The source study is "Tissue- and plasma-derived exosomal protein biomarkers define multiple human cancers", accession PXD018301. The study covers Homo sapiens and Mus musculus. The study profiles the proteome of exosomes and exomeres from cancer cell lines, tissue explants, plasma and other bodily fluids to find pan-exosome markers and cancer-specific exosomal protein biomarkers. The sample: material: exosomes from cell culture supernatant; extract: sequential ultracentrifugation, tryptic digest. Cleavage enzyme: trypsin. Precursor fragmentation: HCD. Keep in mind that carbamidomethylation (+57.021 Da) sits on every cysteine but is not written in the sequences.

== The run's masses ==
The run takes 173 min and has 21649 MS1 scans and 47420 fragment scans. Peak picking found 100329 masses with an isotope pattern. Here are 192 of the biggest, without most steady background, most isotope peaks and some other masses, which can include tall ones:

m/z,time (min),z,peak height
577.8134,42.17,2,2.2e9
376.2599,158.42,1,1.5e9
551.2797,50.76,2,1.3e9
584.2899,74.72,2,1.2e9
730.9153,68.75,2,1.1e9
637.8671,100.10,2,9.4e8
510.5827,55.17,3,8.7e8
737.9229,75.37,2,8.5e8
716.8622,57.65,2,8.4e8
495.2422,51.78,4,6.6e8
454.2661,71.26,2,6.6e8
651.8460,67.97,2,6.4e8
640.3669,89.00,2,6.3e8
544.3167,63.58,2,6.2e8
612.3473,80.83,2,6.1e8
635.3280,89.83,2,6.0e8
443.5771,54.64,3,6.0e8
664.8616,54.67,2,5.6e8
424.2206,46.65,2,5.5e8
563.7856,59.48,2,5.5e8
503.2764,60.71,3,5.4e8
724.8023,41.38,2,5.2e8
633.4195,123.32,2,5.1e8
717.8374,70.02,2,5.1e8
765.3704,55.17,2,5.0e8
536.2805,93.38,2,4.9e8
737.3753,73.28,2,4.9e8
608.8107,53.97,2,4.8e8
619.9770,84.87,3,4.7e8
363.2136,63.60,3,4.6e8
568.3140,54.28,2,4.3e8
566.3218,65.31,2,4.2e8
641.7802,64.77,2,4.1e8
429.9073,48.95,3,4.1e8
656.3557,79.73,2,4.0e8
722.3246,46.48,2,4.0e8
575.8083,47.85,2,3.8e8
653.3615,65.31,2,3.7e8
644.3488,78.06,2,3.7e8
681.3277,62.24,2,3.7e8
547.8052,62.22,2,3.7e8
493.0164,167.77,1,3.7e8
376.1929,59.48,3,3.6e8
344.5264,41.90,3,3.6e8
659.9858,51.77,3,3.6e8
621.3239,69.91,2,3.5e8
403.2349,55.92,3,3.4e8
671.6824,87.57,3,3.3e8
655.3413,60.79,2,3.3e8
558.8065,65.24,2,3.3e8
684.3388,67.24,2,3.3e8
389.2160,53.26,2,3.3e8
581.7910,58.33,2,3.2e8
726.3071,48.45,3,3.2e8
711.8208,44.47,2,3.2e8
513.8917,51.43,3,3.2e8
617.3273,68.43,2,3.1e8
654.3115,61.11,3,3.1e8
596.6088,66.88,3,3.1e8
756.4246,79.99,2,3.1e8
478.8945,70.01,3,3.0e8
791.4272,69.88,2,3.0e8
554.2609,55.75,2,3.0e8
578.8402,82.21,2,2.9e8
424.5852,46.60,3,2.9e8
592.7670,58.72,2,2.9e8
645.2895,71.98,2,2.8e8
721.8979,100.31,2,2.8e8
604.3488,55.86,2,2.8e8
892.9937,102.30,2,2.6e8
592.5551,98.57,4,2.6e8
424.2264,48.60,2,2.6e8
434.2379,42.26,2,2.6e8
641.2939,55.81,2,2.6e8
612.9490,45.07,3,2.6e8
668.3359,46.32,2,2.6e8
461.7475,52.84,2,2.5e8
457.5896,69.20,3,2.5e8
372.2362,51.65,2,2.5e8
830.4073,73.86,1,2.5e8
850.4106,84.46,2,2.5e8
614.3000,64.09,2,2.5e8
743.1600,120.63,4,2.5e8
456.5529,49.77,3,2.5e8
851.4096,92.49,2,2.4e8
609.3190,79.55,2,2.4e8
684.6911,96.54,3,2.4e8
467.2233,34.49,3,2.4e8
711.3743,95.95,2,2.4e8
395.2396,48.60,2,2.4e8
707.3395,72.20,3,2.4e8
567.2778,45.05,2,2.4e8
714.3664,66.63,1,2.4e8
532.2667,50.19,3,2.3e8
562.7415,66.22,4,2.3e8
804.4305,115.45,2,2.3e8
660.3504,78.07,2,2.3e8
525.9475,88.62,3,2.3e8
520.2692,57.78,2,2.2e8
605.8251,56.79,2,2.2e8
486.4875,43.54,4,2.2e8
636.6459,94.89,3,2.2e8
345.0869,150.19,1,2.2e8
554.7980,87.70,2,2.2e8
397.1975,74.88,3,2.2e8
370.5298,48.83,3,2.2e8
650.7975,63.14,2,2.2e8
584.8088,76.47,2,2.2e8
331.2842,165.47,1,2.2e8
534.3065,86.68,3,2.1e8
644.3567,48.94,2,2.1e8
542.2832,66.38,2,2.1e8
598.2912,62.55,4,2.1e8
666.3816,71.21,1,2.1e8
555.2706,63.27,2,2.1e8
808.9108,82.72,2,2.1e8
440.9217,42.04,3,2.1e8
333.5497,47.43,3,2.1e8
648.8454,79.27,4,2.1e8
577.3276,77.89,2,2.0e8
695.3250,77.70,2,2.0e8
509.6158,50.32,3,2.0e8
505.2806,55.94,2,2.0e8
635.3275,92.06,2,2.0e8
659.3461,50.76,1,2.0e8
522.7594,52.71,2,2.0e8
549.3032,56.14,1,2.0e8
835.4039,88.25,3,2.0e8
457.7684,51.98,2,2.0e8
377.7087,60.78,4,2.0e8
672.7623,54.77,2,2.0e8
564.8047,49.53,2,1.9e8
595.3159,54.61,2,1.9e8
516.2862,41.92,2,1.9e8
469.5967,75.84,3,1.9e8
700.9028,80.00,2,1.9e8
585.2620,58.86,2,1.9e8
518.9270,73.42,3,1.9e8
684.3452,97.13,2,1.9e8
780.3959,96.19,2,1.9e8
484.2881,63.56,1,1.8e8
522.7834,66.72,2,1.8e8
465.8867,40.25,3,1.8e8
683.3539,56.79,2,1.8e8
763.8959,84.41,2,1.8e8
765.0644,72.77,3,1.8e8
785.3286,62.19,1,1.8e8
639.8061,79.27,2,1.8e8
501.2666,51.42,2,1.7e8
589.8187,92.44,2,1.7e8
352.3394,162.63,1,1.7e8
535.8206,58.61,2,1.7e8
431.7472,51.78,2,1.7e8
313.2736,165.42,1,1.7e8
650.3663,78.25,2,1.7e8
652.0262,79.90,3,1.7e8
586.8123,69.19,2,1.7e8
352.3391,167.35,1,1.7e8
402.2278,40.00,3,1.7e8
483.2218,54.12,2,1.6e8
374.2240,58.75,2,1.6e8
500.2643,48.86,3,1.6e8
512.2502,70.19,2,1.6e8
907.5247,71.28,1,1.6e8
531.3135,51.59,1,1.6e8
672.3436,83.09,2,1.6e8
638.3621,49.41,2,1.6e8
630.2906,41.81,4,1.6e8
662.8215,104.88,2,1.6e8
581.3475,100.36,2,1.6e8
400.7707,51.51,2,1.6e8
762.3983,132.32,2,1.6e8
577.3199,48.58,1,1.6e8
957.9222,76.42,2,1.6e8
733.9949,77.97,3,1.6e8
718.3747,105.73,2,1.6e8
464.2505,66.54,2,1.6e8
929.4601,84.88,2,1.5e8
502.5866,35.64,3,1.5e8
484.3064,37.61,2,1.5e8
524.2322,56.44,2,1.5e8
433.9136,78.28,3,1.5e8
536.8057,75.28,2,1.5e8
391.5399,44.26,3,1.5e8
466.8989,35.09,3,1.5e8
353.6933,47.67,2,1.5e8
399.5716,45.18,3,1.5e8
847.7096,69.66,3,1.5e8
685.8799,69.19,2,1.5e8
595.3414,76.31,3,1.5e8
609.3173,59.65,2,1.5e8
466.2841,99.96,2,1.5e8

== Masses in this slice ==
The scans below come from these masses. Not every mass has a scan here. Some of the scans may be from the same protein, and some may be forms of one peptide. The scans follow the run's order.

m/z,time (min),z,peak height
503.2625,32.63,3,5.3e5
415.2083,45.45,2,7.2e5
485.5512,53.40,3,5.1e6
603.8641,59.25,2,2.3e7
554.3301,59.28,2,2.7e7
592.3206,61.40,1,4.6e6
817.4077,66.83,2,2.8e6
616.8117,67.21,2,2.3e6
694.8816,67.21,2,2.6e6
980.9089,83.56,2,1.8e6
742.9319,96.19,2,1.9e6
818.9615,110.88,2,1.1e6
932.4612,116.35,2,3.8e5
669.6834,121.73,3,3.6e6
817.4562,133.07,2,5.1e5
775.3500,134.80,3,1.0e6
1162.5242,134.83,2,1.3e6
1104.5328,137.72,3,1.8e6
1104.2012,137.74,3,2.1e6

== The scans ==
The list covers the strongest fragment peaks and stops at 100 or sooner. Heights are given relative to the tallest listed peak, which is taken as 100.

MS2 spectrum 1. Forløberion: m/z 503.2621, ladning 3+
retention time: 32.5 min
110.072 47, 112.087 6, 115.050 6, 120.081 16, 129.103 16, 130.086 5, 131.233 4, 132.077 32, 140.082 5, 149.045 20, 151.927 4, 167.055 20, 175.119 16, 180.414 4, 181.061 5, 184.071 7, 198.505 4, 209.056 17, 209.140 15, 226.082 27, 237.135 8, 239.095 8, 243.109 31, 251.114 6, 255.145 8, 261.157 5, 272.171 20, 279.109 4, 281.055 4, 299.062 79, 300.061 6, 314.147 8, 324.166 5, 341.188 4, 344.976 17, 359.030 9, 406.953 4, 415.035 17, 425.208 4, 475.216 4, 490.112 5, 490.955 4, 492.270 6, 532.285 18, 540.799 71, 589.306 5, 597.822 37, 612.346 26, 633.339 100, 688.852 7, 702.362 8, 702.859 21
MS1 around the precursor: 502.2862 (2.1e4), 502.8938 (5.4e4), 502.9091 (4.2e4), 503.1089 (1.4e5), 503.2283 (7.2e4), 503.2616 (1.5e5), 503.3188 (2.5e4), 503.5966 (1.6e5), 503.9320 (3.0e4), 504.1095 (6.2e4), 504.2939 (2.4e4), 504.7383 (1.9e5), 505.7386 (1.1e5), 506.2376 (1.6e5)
Ions assigned: 175.119 (y1 +R), 272.171 (y2 +P), 612.346 (y6), 492.270 (y9(2+) +SRQ), 540.799 (y10(2+) +P), 597.822 (y11(2+) +N), 633.339 (y12(2+) +A), 243.109 (b2 +NQ), 314.147 (b3 +A), 255.145 (y2-NH3), 532.285 (y10-NH3(2+)), 589.306 (y11-NH3(2+)), 688.852 (y13-NH3(2+)), 226.082 (b2-NH3), 112.087 (R-NH3 immonium)
Ranking:
1) NQANPSRQPGSVPR (confidence 99%)
Protein: Disintegrin and metalloproteinase domain-containing protein 9 (ADAM9, Q13443)

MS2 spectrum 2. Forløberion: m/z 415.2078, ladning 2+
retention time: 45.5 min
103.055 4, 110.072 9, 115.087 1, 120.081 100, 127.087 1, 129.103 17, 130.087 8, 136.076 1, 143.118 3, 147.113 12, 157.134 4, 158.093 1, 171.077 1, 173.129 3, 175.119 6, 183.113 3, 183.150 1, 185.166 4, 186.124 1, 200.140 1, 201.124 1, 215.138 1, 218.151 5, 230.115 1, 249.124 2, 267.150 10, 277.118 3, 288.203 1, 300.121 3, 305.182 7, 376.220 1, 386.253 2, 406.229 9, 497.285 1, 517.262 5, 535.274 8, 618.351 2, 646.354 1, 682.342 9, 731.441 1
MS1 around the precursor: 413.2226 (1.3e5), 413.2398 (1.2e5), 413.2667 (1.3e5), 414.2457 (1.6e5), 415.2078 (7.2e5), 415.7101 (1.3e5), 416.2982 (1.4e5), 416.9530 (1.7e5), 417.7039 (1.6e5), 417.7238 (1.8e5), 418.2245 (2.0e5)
Ions assigned: 147.113 (y1 +K), 218.151 (y2 +A), 305.182 (y3 +S), 406.229 (y4 +T), 535.274 (y5 +E), 682.342 (y6 +F), 129.103 (y1-H2O), 130.087 (y1-NH3), 200.140 (y2-H2O), 201.124 (y2-NH3), 517.262 (y5-H2O), 267.150 (a2), 249.124 (int(FE-CO)), 277.118 (int(FE)), 120.081 (F immonium)
Ranking:
1) FFETSAK (confidence 98%)
Protein: Ras-related protein Rab-10 (RAB10, P61026) (or a close relative)

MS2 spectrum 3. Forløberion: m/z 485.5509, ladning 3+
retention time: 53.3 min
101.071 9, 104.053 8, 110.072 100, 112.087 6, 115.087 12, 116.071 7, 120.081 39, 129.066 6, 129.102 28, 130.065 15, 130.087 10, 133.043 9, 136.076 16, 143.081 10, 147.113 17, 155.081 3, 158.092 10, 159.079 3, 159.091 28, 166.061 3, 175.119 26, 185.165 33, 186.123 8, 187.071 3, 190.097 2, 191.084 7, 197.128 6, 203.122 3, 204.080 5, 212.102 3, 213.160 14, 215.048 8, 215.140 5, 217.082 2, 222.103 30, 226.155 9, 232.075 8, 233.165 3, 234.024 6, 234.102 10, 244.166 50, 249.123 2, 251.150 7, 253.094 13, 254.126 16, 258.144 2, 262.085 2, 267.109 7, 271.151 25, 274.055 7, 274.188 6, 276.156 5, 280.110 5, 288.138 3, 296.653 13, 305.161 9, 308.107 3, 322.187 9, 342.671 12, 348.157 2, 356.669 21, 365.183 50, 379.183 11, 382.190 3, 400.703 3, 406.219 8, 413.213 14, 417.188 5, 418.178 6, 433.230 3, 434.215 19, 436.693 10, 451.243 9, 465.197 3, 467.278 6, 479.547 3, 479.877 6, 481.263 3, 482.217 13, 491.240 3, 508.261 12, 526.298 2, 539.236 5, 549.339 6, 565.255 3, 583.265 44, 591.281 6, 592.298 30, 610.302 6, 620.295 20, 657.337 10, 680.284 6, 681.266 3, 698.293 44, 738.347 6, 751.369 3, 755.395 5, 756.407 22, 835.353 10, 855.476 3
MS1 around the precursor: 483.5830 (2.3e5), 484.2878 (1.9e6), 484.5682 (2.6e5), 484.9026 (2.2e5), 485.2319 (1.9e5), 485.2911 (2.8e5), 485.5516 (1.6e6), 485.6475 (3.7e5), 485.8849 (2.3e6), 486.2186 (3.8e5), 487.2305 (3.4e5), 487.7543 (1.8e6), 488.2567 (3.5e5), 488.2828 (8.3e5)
Ions assigned: no assignments
Ranking: no confident match

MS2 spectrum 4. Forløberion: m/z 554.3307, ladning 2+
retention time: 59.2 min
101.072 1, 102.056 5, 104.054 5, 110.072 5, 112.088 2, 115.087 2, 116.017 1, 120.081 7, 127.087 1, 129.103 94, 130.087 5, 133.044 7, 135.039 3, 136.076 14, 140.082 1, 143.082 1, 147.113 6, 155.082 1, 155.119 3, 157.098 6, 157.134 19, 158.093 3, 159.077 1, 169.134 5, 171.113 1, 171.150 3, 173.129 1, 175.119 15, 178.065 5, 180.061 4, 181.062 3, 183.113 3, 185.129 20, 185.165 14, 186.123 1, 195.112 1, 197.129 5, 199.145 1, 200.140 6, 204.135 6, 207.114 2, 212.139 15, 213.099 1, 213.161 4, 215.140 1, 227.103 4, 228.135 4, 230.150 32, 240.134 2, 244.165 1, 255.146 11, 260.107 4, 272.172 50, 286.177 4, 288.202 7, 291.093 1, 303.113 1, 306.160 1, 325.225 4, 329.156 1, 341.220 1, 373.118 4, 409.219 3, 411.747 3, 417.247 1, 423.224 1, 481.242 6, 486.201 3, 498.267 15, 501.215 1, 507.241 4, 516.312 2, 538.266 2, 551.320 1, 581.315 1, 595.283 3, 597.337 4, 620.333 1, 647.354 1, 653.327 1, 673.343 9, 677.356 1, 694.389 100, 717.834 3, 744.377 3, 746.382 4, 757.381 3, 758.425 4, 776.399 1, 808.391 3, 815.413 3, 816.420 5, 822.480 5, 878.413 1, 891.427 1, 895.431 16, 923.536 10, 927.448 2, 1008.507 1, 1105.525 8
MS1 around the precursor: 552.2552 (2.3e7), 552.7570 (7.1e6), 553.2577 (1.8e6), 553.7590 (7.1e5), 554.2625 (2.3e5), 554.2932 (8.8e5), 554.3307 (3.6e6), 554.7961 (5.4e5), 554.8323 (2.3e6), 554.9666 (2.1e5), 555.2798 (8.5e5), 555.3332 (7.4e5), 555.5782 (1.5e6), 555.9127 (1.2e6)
Ions assigned: 175.119 (y1 +R), 272.172 (y2 +P), 498.267 (y4 +PE), 597.337 (y5 +V), 694.389 (y6 +P), 822.480 (y7 +K), 411.747 (y7(2+)), 923.536 (y8 +T), 185.129 (b2 +AL), 286.177 (b3 +T), 158.093 (y1-NH3), 255.146 (y2-NH3), 481.242 (y4-NH3), 157.134 (a2), 325.225 (int(KPV)), 423.224 (int(PVPE)), 102.056 (E immonium), 112.088 (R-NH3 immonium)
Ranking:
1) ALTKPVPEPR (confidence 99%)
Protein: Isoform C of Fibulin-1 (FBLN1, P23142-4)

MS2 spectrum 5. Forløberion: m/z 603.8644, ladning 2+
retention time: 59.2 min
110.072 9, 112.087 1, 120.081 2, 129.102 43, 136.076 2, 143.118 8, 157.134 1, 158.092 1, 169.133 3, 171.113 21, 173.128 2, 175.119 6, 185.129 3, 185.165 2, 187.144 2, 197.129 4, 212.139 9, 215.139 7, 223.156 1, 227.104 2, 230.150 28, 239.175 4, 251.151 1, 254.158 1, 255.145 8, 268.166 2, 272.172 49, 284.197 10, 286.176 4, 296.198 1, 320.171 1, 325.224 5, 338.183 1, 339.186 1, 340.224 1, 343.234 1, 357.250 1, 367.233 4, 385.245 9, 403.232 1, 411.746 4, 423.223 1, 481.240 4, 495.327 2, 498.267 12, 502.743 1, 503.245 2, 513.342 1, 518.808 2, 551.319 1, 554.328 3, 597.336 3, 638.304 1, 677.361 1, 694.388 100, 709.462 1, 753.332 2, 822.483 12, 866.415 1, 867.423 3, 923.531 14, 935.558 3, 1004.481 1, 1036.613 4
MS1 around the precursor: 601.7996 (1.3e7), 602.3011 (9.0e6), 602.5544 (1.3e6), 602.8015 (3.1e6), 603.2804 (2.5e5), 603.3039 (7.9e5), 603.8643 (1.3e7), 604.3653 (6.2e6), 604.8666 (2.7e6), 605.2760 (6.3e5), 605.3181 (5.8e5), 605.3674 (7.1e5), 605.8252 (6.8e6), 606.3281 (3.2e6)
Relative to scan 4, the neutral mass is about 99.07 Da heavier. The two peak together, so the shorter may have broken off the longer in the ion source. The peaks in common include that scan's y1, y2, y4, y5, y6, y7, y7(2+) and y8. Shifted by that mass: that scan's b2 to 284.197 (b3 here), b3 to 385.245 (b4 here).
Ions assigned: 175.119 (y1 +R), 272.172 (y2 +P), 498.267 (y4 +PE), 597.336 (y5 +V), 694.388 (y6 +P), 822.483 (y7 +K), 411.746 (y7(2+)), 923.531 (y8 +T), 1036.613 (y9 +L), 518.808 (y9(2+)), 554.328 (y10(2+) +A), 171.113 (b2 +VA), 284.197 (b3 +L), 385.245 (b4 +T), 513.342 (b5 +K), 709.462 (b7 +PV), 935.558 (b9 +PE), 158.092 (y1-NH3), 255.145 (y2-NH3), 481.240 (y4-NH3), 677.361 (y6-NH3), 339.186 (y6-NH3(2+)), 403.232 (y7-NH3(2+)), 367.233 (b4-H2O), 495.327 (b5-H2O), 143.118 (a2), 357.250 (a4), 157.134 (int(AL-CO)), 169.133 (int(PV-CO)), 185.129 (int(AL)), 187.144 (int(LT-CO)), 197.129 (int(PV)), 212.139 (int(TK-H2O)), 215.139 (int(LT)), 227.104 (int(PE)), 230.150 (int(TK)), 268.166 (int(ALT-H2O)), 286.176 (int(ALT)), 325.224 (int(KPV)), 343.234 (int(LTK)), 423.223 (int(PVPE)), 112.087 (R-NH3 immonium)
Ranking:
1) VALTKPVPEPR (confidence 99%)
Protein: Isoform C of Fibulin-1 (FBLN1, P23142-4)

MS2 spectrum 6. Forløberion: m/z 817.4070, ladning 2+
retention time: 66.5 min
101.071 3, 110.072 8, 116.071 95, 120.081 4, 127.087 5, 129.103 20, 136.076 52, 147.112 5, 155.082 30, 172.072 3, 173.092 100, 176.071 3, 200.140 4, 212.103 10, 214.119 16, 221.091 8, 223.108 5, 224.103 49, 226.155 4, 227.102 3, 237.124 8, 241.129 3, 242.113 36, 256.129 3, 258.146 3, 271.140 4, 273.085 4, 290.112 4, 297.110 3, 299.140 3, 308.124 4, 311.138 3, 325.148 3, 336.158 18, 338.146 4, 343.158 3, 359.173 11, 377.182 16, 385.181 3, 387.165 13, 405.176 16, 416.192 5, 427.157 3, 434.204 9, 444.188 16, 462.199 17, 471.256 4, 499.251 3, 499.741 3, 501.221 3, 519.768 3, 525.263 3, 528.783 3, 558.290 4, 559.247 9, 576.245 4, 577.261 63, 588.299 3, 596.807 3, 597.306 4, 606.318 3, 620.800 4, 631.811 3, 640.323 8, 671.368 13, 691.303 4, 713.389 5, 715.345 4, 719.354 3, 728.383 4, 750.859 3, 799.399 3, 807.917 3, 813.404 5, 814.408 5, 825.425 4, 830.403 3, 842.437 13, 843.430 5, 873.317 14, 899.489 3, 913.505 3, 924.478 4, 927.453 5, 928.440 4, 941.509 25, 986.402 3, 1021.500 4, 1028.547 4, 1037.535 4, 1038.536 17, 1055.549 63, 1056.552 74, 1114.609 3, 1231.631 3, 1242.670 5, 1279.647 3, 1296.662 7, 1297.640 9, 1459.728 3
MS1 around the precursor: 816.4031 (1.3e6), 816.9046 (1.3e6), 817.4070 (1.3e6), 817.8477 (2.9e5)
Ions assigned: no assignments
Ranking: no confident match

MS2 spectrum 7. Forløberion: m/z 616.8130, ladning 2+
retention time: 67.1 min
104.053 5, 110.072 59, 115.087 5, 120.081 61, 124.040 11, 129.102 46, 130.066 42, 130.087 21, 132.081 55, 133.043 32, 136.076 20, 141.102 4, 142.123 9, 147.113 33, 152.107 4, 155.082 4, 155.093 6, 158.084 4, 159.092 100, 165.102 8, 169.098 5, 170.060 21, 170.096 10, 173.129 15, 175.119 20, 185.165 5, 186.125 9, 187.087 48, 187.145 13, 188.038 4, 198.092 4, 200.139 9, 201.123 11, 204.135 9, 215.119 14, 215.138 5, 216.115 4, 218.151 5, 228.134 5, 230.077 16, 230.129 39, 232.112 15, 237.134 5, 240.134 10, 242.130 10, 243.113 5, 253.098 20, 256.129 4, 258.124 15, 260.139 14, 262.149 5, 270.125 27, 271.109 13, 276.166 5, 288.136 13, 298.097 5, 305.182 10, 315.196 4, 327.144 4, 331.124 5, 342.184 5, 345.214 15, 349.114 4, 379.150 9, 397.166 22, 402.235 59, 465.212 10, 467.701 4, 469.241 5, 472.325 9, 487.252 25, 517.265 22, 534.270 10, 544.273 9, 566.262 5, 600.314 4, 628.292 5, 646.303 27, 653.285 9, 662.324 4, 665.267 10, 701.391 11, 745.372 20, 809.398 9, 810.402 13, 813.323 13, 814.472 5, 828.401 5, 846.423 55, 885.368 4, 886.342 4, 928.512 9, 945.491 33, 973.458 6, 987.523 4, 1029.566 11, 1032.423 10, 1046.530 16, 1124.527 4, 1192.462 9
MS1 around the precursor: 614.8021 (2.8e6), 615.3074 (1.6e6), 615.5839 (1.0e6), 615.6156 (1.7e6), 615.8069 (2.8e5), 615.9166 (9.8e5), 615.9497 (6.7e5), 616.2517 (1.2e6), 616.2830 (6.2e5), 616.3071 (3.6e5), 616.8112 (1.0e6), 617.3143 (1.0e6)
Ions assigned: 147.113 (y1 +K), 345.214 (y3 +PT), 402.235 (y4 +G), 517.265 (y5 +D), 646.303 (y6 +E), 745.372 (y7 +V), 846.423 (y8 +T), 945.491 (y9 +V), 1046.530 (y10 +T), 288.136 (b2 +WT), 129.102 (y1-H2O), 130.087 (y1-NH3), 628.292 (y6-H2O), 828.401 (y8-H2O), 270.125 (b2-H2O), 260.139 (a2), 256.129 (int(GPT)), 159.092 (W immonium)
Ranking:
1) WTVTVEDGPTK (confidence 99%)
Protein: Coagulation factor VIII (F8, Q06194, Mus musculus)

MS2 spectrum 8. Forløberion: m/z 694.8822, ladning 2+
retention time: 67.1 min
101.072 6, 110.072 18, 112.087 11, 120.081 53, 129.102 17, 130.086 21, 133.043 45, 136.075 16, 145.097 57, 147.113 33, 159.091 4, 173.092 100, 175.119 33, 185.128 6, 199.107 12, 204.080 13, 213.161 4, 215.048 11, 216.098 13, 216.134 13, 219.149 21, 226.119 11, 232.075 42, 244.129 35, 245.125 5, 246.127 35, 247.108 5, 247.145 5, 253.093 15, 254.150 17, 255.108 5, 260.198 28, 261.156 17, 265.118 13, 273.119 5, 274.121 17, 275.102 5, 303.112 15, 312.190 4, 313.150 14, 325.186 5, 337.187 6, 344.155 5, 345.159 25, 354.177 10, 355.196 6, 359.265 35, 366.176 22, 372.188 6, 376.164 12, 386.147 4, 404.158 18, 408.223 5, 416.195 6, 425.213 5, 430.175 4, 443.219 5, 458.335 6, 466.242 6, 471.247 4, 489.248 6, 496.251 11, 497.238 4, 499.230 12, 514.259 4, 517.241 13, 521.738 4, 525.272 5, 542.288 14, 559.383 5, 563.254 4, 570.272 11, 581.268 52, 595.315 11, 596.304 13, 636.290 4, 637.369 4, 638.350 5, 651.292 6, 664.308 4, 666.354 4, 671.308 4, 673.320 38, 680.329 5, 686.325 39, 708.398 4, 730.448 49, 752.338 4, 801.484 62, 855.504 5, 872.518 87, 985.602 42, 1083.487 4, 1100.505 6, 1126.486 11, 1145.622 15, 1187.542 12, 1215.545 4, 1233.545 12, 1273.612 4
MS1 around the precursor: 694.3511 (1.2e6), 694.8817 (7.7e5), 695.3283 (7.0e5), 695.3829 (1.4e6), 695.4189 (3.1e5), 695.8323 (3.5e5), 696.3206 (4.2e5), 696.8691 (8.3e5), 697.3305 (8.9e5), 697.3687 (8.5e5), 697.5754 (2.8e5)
Ions assigned: 147.113 (y1 +K), 260.198 (y2 +I), 359.265 (y3 +V), 458.335 (y4 +V), 559.383 (y5 +T), 730.448 (y7 +GN), 801.484 (y8 +A), 872.518 (y9 +A), 985.602 (y10 +L), 1145.622 (y11 +C), 173.092 (b2 +TA), 244.129 (b3 +A), 404.158 (b4 +C), 517.241 (b5 +L), 129.102 (y1-H2O), 130.086 (y1-NH3), 855.504 (y9-NH3), 226.119 (b3-H2O), 386.147 (b4-H2O), 499.230 (b5-H2O), 570.272 (b6-H2O), 145.097 (a2), 216.134 (a3), 376.164 (a4), 489.248 (a5), 185.128 (int(LA)), 204.080 (int(AC-CO)), 213.161 (int(VI)), 216.098 (int(NT)), 232.075 (int(AC)), 246.127 (int(CL-CO)), 255.108 (int(GNT-H2O)), 273.119 (int(GNT)), 274.121 (int(CL)), 303.112 (int(AAC)), 344.155 (int(AGNT)), 345.159 (int(ACL)), 372.188 (int(GNTV)), 416.195 (int(AACL)), 133.043 (C(cam) immonium)
Ranking:
1) TAACLAAGNTVVIK (confidence 99%)
Protein: Cytosolic 10-formyltetrahydrofolate dehydrogenase (ALDH1L1, O75891)

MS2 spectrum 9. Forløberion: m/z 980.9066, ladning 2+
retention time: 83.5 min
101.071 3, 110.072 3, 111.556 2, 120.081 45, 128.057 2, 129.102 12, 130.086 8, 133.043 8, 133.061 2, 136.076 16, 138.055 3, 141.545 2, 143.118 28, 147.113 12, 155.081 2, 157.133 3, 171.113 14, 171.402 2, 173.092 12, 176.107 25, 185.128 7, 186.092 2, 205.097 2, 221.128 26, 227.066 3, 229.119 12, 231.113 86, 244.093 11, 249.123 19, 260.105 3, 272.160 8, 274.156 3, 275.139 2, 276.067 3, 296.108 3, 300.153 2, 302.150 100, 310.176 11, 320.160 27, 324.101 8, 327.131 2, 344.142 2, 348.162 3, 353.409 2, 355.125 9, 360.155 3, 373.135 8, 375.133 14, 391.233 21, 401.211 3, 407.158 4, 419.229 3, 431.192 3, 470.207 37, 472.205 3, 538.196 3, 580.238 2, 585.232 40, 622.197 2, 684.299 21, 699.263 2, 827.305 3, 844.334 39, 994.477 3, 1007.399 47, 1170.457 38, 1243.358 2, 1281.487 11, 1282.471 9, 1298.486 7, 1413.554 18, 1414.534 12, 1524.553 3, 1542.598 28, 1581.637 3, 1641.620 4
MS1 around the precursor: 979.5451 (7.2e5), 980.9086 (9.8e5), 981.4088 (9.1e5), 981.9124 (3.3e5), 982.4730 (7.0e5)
Ions assigned: 147.113 (y1 +K), 310.176 (y2 +Y), 470.207 (y3 +C), 585.232 (y4 +D), 684.299 (y5 +V), 844.334 (y6 +C), 1007.399 (y7 +Y), 1170.457 (y8 +Y), 1413.554 (y10 +DQ), 1542.598 (y11 +E), 249.123 (b2 +FT), 320.160 (b3 +A), 419.229 (b4 +V), 129.102 (y1-H2O), 130.086 (y1-NH3), 827.305 (y6-NH3), 1281.487 (y9-NH3), 231.113 (b2-H2O), 302.150 (b3-H2O), 221.128 (a2), 391.233 (a4), 143.118 (int(AV-CO)), 155.081 (int(TA-H2O)), 171.113 (int(AV)), 173.092 (int(TA)), 229.119 (int(VE)), 244.093 (int(DQ)), 260.105 (int(CV)), 272.160 (int(TAV)), 276.067 (int(DC)), 296.108 (int(YC-CO)), 300.153 (int(AVE)), 324.101 (int(YC)), 344.142 (int(VED)), 355.125 (int(EDQ-H2O)), 373.135 (int(EDQ)), 375.133 (int(CVD)), 407.158 (int(DQY)), 472.205 (int(VEDQ)), 538.196 (int(YCVD)), 101.071 (Q immonium), 120.081 (F immonium), 133.043 (C(cam) immonium), 136.076 (Y immonium)
Ranking:
1) FTAVEDQYYCVDCYK (confidence 99%)
Protein: Four and a half LIM domains protein 1 (FHL1, Q13642)

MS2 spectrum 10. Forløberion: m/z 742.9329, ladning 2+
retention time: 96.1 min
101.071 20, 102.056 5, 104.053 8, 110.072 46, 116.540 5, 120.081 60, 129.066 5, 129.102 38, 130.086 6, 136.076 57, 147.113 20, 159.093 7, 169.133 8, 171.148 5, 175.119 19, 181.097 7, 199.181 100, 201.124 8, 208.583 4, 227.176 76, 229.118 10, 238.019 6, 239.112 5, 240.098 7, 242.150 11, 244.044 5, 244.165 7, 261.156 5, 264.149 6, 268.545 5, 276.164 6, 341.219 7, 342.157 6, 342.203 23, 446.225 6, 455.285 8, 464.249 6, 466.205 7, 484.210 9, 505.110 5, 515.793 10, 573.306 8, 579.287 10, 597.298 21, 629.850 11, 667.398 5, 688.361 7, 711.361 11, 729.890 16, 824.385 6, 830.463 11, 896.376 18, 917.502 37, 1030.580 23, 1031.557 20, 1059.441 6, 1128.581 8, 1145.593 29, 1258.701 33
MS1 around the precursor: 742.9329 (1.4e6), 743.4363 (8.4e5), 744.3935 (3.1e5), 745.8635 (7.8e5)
Ions assigned: 147.113 (y1 +K), 667.398 (y5), 830.463 (y6 +Y), 917.502 (y7 +S), 1030.580 (y8 +L), 515.793 (y8(2+)), 1145.593 (y9 +D), 573.306 (y9(2+)), 1258.701 (y10 +L), 629.850 (y10(2+)), 227.176 (b2 +IL), 455.285 (b4 +LD), 129.102 (y1-H2O), 130.086 (y1-NH3), 1128.581 (y9-NH3), 199.181 (a2), 201.124 (int(LS)), 229.118 (int(LD)), 342.203 (int(LLD)), 110.072 (H immonium), 136.076 (Y immonium)
Ranking:
1) ILLDLSYNHLRK (confidence 99%)
Protein: Fibromodulin (FMOD, Q06828)

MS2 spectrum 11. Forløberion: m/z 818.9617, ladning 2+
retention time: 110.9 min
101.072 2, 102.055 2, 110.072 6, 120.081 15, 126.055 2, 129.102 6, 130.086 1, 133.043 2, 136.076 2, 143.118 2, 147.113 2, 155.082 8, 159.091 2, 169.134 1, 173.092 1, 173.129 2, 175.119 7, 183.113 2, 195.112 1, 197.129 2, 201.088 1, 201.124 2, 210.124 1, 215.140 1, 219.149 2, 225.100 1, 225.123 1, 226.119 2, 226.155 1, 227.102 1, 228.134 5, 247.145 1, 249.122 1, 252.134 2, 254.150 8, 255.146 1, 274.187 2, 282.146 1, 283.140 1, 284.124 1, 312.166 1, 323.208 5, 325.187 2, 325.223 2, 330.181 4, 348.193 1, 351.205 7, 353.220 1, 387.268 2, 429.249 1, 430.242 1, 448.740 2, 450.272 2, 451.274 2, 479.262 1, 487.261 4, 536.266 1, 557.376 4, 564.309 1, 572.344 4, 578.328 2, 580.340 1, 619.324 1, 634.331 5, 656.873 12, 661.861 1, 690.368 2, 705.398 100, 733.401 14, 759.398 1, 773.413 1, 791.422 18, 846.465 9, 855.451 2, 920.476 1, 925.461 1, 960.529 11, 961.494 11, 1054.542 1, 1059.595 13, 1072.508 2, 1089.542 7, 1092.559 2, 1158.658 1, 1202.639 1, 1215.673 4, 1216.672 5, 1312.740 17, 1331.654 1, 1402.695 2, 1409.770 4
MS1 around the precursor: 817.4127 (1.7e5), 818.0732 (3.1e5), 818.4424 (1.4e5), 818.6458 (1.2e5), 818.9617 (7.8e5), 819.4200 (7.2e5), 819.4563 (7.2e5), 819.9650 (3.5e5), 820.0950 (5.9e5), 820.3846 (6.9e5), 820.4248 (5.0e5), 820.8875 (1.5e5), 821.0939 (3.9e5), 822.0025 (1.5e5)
Ions assigned: 175.119 (y1 +R), 430.242 (y4 +TGP), 487.261 (y5 +G), 634.331 (y6 +F), 733.401 (y7 +V), 960.529 (y9 +NI), 1059.595 (y10 +V), 1158.658 (y11 +V), 1215.673 (y12 +G), 1312.740 (y13 +P), 656.873 (y13(2+)), 705.398 (y14(2+) +P), 228.134 (b3 +AGV), 325.187 (b4 +P), 479.262 (b6 +PG), 578.328 (b7 +V), 255.146 (y2-NH3), 312.166 (y3-NH3), 210.124 (b3-H2O), 101.072 (a2), 155.082 (int(PG)), 169.134 (int(VP-CO)), 195.112 (int(PP)), 197.129 (int(VP)), 219.149 (int(VF-CO)), 247.145 (int(VF)), 252.134 (int(PPG)), 254.150 (int(GVP)), 351.205 (int(GVPP)), 353.220 (int(PGVV)), 450.272 (int(PPGVV)), 120.081 (F immonium), 1216.672 (y12 M+1)
Ranking:
1) AGVPPGVVNIVFGTGPR (confidence 99%)
Protein: 2-aminomuconic semialdehyde dehydrogenase (ALDH8A1, Q9H2A2)
Probably mixed in: QNLSKEELIAELQDCEGLIVR [z=3] - 274.187 (y2), 387.268 (y3), 557.376 (y5), 1089.542 (y9), 1331.654 (y11), 1402.695 (y12)

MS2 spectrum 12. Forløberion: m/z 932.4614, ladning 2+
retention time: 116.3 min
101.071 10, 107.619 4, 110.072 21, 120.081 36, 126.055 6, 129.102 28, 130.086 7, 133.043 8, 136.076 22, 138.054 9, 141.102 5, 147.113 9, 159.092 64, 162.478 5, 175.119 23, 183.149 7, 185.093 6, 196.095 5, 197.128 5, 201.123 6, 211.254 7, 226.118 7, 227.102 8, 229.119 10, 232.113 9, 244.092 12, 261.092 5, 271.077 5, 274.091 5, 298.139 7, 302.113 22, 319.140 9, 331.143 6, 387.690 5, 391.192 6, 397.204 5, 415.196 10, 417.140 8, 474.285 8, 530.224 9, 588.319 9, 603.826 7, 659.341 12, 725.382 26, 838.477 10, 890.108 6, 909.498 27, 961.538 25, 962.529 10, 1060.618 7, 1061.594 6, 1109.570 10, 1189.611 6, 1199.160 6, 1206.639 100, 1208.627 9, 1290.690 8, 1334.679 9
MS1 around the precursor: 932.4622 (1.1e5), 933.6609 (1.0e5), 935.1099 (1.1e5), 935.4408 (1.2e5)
Ions assigned: 175.119 (y1 +R), 474.285 (y3 +WI), 588.319 (y4 +N), 725.382 (y5 +H), 838.477 (y6 +I), 909.498 (y7 +A), 1109.570 (y9 +AE), 1206.639 (y10 +P), 603.826 (y10(2+)), 1334.679 (y11 +Q), 229.119 (b2 +IN(+0.98)), 415.196 (b3 +W), 530.224 (b4 +D), 1189.611 (y10-NH3), 659.341 (y11-NH3(2+)), 201.123 (a2), 226.118 (int(QP)), 244.092 (int(DQ)), 298.139 (int(PAE)), 302.113 (int(N(+0.98)W)), 417.140 (int(N(+0.98)WD)), 101.071 (Q immonium), 110.072 (H immonium), 159.092 (W immonium)
Ranking:
1) IN(+0.98)WDQPAEAIHNWIR (confidence 98%)
Protein: Cytosolic 10-formyltetrahydrofolate dehydrogenase (ALDH1L1, O75891)

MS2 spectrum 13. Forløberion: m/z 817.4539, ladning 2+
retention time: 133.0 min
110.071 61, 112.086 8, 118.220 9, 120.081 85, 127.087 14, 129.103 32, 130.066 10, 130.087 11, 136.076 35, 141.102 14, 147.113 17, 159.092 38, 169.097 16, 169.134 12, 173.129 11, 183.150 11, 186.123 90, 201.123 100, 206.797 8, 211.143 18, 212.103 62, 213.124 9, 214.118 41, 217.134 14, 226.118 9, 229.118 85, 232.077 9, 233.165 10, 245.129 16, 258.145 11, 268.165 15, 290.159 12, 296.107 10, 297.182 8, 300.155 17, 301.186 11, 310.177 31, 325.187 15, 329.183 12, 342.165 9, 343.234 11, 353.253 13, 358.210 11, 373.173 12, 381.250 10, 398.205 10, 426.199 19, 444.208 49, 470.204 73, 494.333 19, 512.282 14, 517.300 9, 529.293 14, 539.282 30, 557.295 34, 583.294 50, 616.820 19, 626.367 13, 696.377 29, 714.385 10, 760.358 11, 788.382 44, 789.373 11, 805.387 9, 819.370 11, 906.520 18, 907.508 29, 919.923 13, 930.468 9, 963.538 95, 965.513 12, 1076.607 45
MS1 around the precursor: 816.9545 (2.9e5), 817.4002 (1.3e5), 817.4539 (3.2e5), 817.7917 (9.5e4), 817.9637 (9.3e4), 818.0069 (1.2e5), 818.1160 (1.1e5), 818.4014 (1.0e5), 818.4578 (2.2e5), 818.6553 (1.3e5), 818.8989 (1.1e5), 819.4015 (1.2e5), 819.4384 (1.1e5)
Ions assigned: 147.113 (y1 +K), 310.177 (y2 +Y), 470.204 (y3 +C), 583.294 (y4 +I), 696.377 (y5 +L), 906.520 (y7 +PL), 963.538 (y8 +G), 1076.607 (y9 +I), 229.118 (b2 +DL), 300.155 (b3 +A), 444.208 (b5 +SG), 557.295 (b6 +L), 129.103 (y1-H2O), 130.087 (y1-NH3), 426.199 (b5-H2O), 539.282 (b6-H2O), 201.123 (a2), 183.150 (int(PL-CO)), 211.143 (int(PL)), 258.145 (int(SGL)), 268.165 (int(IGP)), 329.183 (int(LASG)), 381.250 (int(LIGP)), 136.076 (Y immonium)
Ranking:
1) DLASGLIGPLLICYK picked at isotope +1 (confidence 99%)
Protein: Coagulation factor VIII (F8, Q06194, Mus musculus)

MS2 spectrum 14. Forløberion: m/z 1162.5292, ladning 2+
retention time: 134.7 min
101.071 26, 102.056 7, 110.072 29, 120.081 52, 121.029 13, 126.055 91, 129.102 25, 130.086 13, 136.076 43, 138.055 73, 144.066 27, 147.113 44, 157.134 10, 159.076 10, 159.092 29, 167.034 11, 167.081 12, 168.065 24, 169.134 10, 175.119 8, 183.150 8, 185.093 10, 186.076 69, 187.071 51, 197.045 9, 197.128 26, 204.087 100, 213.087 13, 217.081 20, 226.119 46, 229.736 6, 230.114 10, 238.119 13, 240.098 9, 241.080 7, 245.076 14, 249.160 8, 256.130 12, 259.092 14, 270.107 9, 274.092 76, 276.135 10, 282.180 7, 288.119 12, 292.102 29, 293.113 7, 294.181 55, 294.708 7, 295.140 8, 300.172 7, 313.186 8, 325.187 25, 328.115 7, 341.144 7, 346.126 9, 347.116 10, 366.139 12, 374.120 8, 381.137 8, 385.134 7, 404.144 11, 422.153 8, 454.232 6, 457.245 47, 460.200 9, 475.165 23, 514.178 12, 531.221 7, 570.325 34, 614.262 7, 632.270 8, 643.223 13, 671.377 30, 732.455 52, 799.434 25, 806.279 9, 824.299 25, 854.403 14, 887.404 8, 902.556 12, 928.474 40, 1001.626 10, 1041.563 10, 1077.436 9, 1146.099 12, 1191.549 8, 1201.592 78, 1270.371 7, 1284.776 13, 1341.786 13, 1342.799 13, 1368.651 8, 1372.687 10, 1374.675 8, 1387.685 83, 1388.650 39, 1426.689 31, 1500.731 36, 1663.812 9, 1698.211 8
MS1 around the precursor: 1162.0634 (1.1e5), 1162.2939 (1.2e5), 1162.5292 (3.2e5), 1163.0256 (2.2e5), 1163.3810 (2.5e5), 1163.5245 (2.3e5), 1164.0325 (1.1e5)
Ions assigned: 147.113 (y1 +K), 294.181 (y2 +F), 457.245 (y3 +Y), 570.325 (y4 +L), 671.377 (y5 +T), 799.434 (y6 +Q), 928.474 (y7 +E), 1041.563 (y8 +I), 1201.592 (y9 +C), 1387.685 (y10 +W), 1663.812 (y12 +YL), 187.071 (b2 +GE), 288.119 (b3 +T), 824.299 (b7), 129.102 (y1-H2O), 130.086 (y1-NH3), 270.107 (b3-H2O), 385.134 (b4-H2O), 514.178 (b5-H2O), 643.223 (b6-H2O), 806.279 (b7-H2O), 159.076 (a2), 328.115 (int(ETD-H2O)), 346.126 (int(ETD)), 374.120 (int(DEE)), 404.144 (int(EEY-H2O)), 422.153 (int(EEY)), 460.200 (int(LWC)), 475.165 (int(ETDE)), 531.221 (int(CIEQ)), 101.071 (Q immonium), 102.056 (E immonium), 120.081 (F immonium), 136.076 (Y immonium), 159.092 (W immonium)
Ranking:
1) GETDEEYLWCIEQTLYFK (confidence 99%)
Protein: Adenosylhomocysteinase (AHCY, P23526)

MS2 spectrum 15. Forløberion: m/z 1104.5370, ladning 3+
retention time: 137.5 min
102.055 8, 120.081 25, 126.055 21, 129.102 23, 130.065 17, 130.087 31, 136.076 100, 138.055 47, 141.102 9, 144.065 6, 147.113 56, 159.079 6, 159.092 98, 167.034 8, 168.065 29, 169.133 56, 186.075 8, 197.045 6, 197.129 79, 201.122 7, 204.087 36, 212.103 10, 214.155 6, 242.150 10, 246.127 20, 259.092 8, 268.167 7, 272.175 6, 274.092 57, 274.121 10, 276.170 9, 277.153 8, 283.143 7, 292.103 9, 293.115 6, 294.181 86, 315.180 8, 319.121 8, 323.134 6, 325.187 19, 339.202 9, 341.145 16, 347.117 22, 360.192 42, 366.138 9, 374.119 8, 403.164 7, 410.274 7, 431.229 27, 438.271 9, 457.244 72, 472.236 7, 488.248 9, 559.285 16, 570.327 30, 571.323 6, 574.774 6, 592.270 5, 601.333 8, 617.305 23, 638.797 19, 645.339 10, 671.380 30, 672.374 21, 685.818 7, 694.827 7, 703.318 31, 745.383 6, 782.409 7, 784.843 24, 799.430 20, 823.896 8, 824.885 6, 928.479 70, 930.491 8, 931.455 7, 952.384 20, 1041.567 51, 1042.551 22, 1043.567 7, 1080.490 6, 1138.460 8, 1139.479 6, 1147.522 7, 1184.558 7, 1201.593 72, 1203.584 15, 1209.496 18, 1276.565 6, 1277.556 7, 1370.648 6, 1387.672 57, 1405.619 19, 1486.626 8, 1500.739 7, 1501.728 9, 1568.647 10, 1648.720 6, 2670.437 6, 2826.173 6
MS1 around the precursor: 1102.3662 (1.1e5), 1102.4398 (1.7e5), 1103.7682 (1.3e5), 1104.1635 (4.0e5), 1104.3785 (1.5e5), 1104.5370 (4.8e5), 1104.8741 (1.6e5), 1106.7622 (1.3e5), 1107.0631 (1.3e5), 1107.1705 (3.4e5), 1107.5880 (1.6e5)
Ions assigned: 147.113 (y1 +K), 294.181 (y2 +F), 457.244 (y3 +Y), 570.327 (y4 +L), 671.380 (y5 +T), 799.430 (y6 +Q), 928.479 (y7 +E), 1041.567 (y8 +I), 1201.593 (y9 +C), 1387.672 (y10 +W), 242.150 (b3 +AGI), 339.202 (b4 +P), 438.271 (b5 +V), 601.333 (b6 +Y), 672.374 (b7 +A), 1043.567 (b10 +WKG), 823.896 (b15(2+)), 1370.648 (b23(2+)), 129.102 (y1-H2O), 130.087 (y1-NH3), 276.170 (y2-H2O), 277.153 (y2-NH3), 782.409 (y6-NH3), 1184.558 (y9-NH3), 214.155 (a3), 410.274 (a5), 169.133 (int(PV-CO)), 197.129 (int(PV)), 246.127 (int(CI-CO)), 259.092 (int(EE)), 268.167 (int(GIP)), 274.121 (int(CI)), 293.115 (int(EY)), 315.180 (int(WK)), 319.121 (int(WC-CO)), 347.117 (int(WC)), 360.192 (int(PVY)), 374.119 (int(DEE)), 403.164 (int(CIE)), 431.229 (int(PVYA)), 617.305 (int(PVYAW)), 102.055 (E immonium), 120.081 (F immonium), 136.076 (Y immonium), 159.092 (W immonium)
Ranking:
1) AGIPVYAWKGETDEEYLWCIEQTLYFK picked at isotope +2 (confidence 99%)
Protein: Adenosylhomocysteinase (AHCY, P23526)

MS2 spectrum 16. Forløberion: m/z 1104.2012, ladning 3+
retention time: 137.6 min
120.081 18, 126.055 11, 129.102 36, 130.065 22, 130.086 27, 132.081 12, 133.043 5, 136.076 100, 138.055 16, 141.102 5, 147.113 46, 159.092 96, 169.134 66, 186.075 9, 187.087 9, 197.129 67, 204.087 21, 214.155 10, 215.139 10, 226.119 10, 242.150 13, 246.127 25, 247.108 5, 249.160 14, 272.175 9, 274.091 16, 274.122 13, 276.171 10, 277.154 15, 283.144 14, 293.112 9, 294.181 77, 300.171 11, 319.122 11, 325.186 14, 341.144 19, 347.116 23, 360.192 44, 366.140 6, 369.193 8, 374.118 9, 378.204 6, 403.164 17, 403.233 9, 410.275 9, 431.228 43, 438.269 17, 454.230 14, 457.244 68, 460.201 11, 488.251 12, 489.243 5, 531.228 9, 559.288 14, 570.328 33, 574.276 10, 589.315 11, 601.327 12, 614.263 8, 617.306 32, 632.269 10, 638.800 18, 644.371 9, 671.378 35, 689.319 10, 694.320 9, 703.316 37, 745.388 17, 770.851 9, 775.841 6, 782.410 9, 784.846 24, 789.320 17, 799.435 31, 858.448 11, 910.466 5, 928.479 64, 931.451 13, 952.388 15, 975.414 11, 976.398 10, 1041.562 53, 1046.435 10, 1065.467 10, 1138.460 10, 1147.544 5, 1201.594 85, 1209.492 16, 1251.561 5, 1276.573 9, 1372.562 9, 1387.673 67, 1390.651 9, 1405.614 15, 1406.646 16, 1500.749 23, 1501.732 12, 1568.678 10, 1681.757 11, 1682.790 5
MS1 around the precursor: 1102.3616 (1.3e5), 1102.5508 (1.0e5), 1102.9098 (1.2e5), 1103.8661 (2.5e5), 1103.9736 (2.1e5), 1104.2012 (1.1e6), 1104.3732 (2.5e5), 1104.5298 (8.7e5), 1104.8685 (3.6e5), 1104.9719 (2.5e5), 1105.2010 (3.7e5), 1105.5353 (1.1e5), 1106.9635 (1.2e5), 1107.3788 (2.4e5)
Ions assigned: 147.113 (y1 +K), 294.181 (y2 +F), 457.244 (y3 +Y), 570.328 (y4 +L), 671.378 (y5 +T), 799.435 (y6 +Q), 928.479 (y7 +E), 1041.562 (y8 +I), 1201.594 (y9 +C), 1387.673 (y10 +W), 1500.749 (y11 +L), 242.150 (b3 +AGI), 438.269 (b5 +PV), 601.327 (b6 +Y), 858.448 (b8 +AW), 129.102 (y1-H2O), 130.086 (y1-NH3), 276.171 (y2-H2O), 277.154 (y2-NH3), 782.410 (y6-NH3), 910.466 (y7-H2O), 214.155 (a3), 410.275 (a5), 169.134 (int(PV-CO)), 197.129 (int(PV)), 215.139 (int(TL)), 246.127 (int(CI-CO)), 272.175 (int(LW-CO)), 274.122 (int(CI)), 293.112 (int(EY)), 300.171 (int(LW)), 319.122 (int(WC-CO)), 347.116 (int(WC)), 360.192 (int(PVY)), 374.118 (int(DEE)), 378.204 (int(TLY)), 403.164 (int(CIE)), 431.228 (int(PVYA)), 460.201 (int(LWC)), 617.306 (int(PVYAW)), 120.081 (F immonium), 133.043 (C(cam) immonium), 136.076 (Y immonium), 159.092 (W immonium)
Ranking:
1) AGIPVYAWKGETDEEYLWCIEQTLYFK picked at isotope +1 (confidence 99%)
Protein: Adenosylhomocysteinase (AHCY, P23526)

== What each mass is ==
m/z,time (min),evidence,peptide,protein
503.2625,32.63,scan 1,NQANPSRQPGSVPR,ADAM9
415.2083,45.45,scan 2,FFETSAK,RAB10 (or a close relative)
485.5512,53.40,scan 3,no label,-
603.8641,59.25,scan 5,VALTKPVPEPR,FBLN1
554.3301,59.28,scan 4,ALTKPVPEPR,FBLN1
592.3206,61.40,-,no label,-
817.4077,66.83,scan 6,no label,-
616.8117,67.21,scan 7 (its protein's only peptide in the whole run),WTVTVEDGPTK,F8 (rests on one peptide)
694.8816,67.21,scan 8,TAACLAAGNTVVIK,ALDH1L1
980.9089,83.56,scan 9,FTAVEDQYYCVDCYK,FHL1
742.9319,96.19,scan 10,ILLDLSYNHLRK,FMOD
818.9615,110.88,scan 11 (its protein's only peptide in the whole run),AGVPPGVVNIVFGTGPR,ALDH8A1 (rests on one peptide)
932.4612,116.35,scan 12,IN(+0.98)WDQPAEAIHNWIR,ALDH1L1
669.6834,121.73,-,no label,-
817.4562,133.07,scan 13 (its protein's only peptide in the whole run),DLASGLIGPLLICYK picked at isotope +1,F8 (rests on one peptide)
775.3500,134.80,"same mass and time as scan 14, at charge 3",GETDEEYLWCIEQTLYFK,AHCY
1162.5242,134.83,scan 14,GETDEEYLWCIEQTLYFK,AHCY
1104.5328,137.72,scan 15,AGIPVYAWKGETDEEYLWCIEQTLYFK picked at isotope +2,AHCY
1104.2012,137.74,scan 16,AGIPVYAWKGETDEEYLWCIEQTLYFK picked at isotope +1,AHCY

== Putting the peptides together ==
- Scans 4 and 5: 2 peptides of Isoform C of Fibulin-1 (FBLN1, P23142-4). These scans cover residues 642-652 of its 683 residues.
- Scans 7 and 13: 2 peptides of Coagulation factor VIII (F8, Q06194, Mus musculus). These scans cover residues 532-542 and 561-575 of its 2319 residues.
- Scans 8 and 12: 2 peptides of Cytosolic 10-formyltetrahydrofolate dehydrogenase (ALDH1L1, O75891). These scans cover residues 211-225 and 584-597 of its 902 residues.
- Scans 14, 15 and 16: 2 peptides of Adenosylhomocysteinase (AHCY, P23526). These scans cover residues 95-121 of its 432 residues.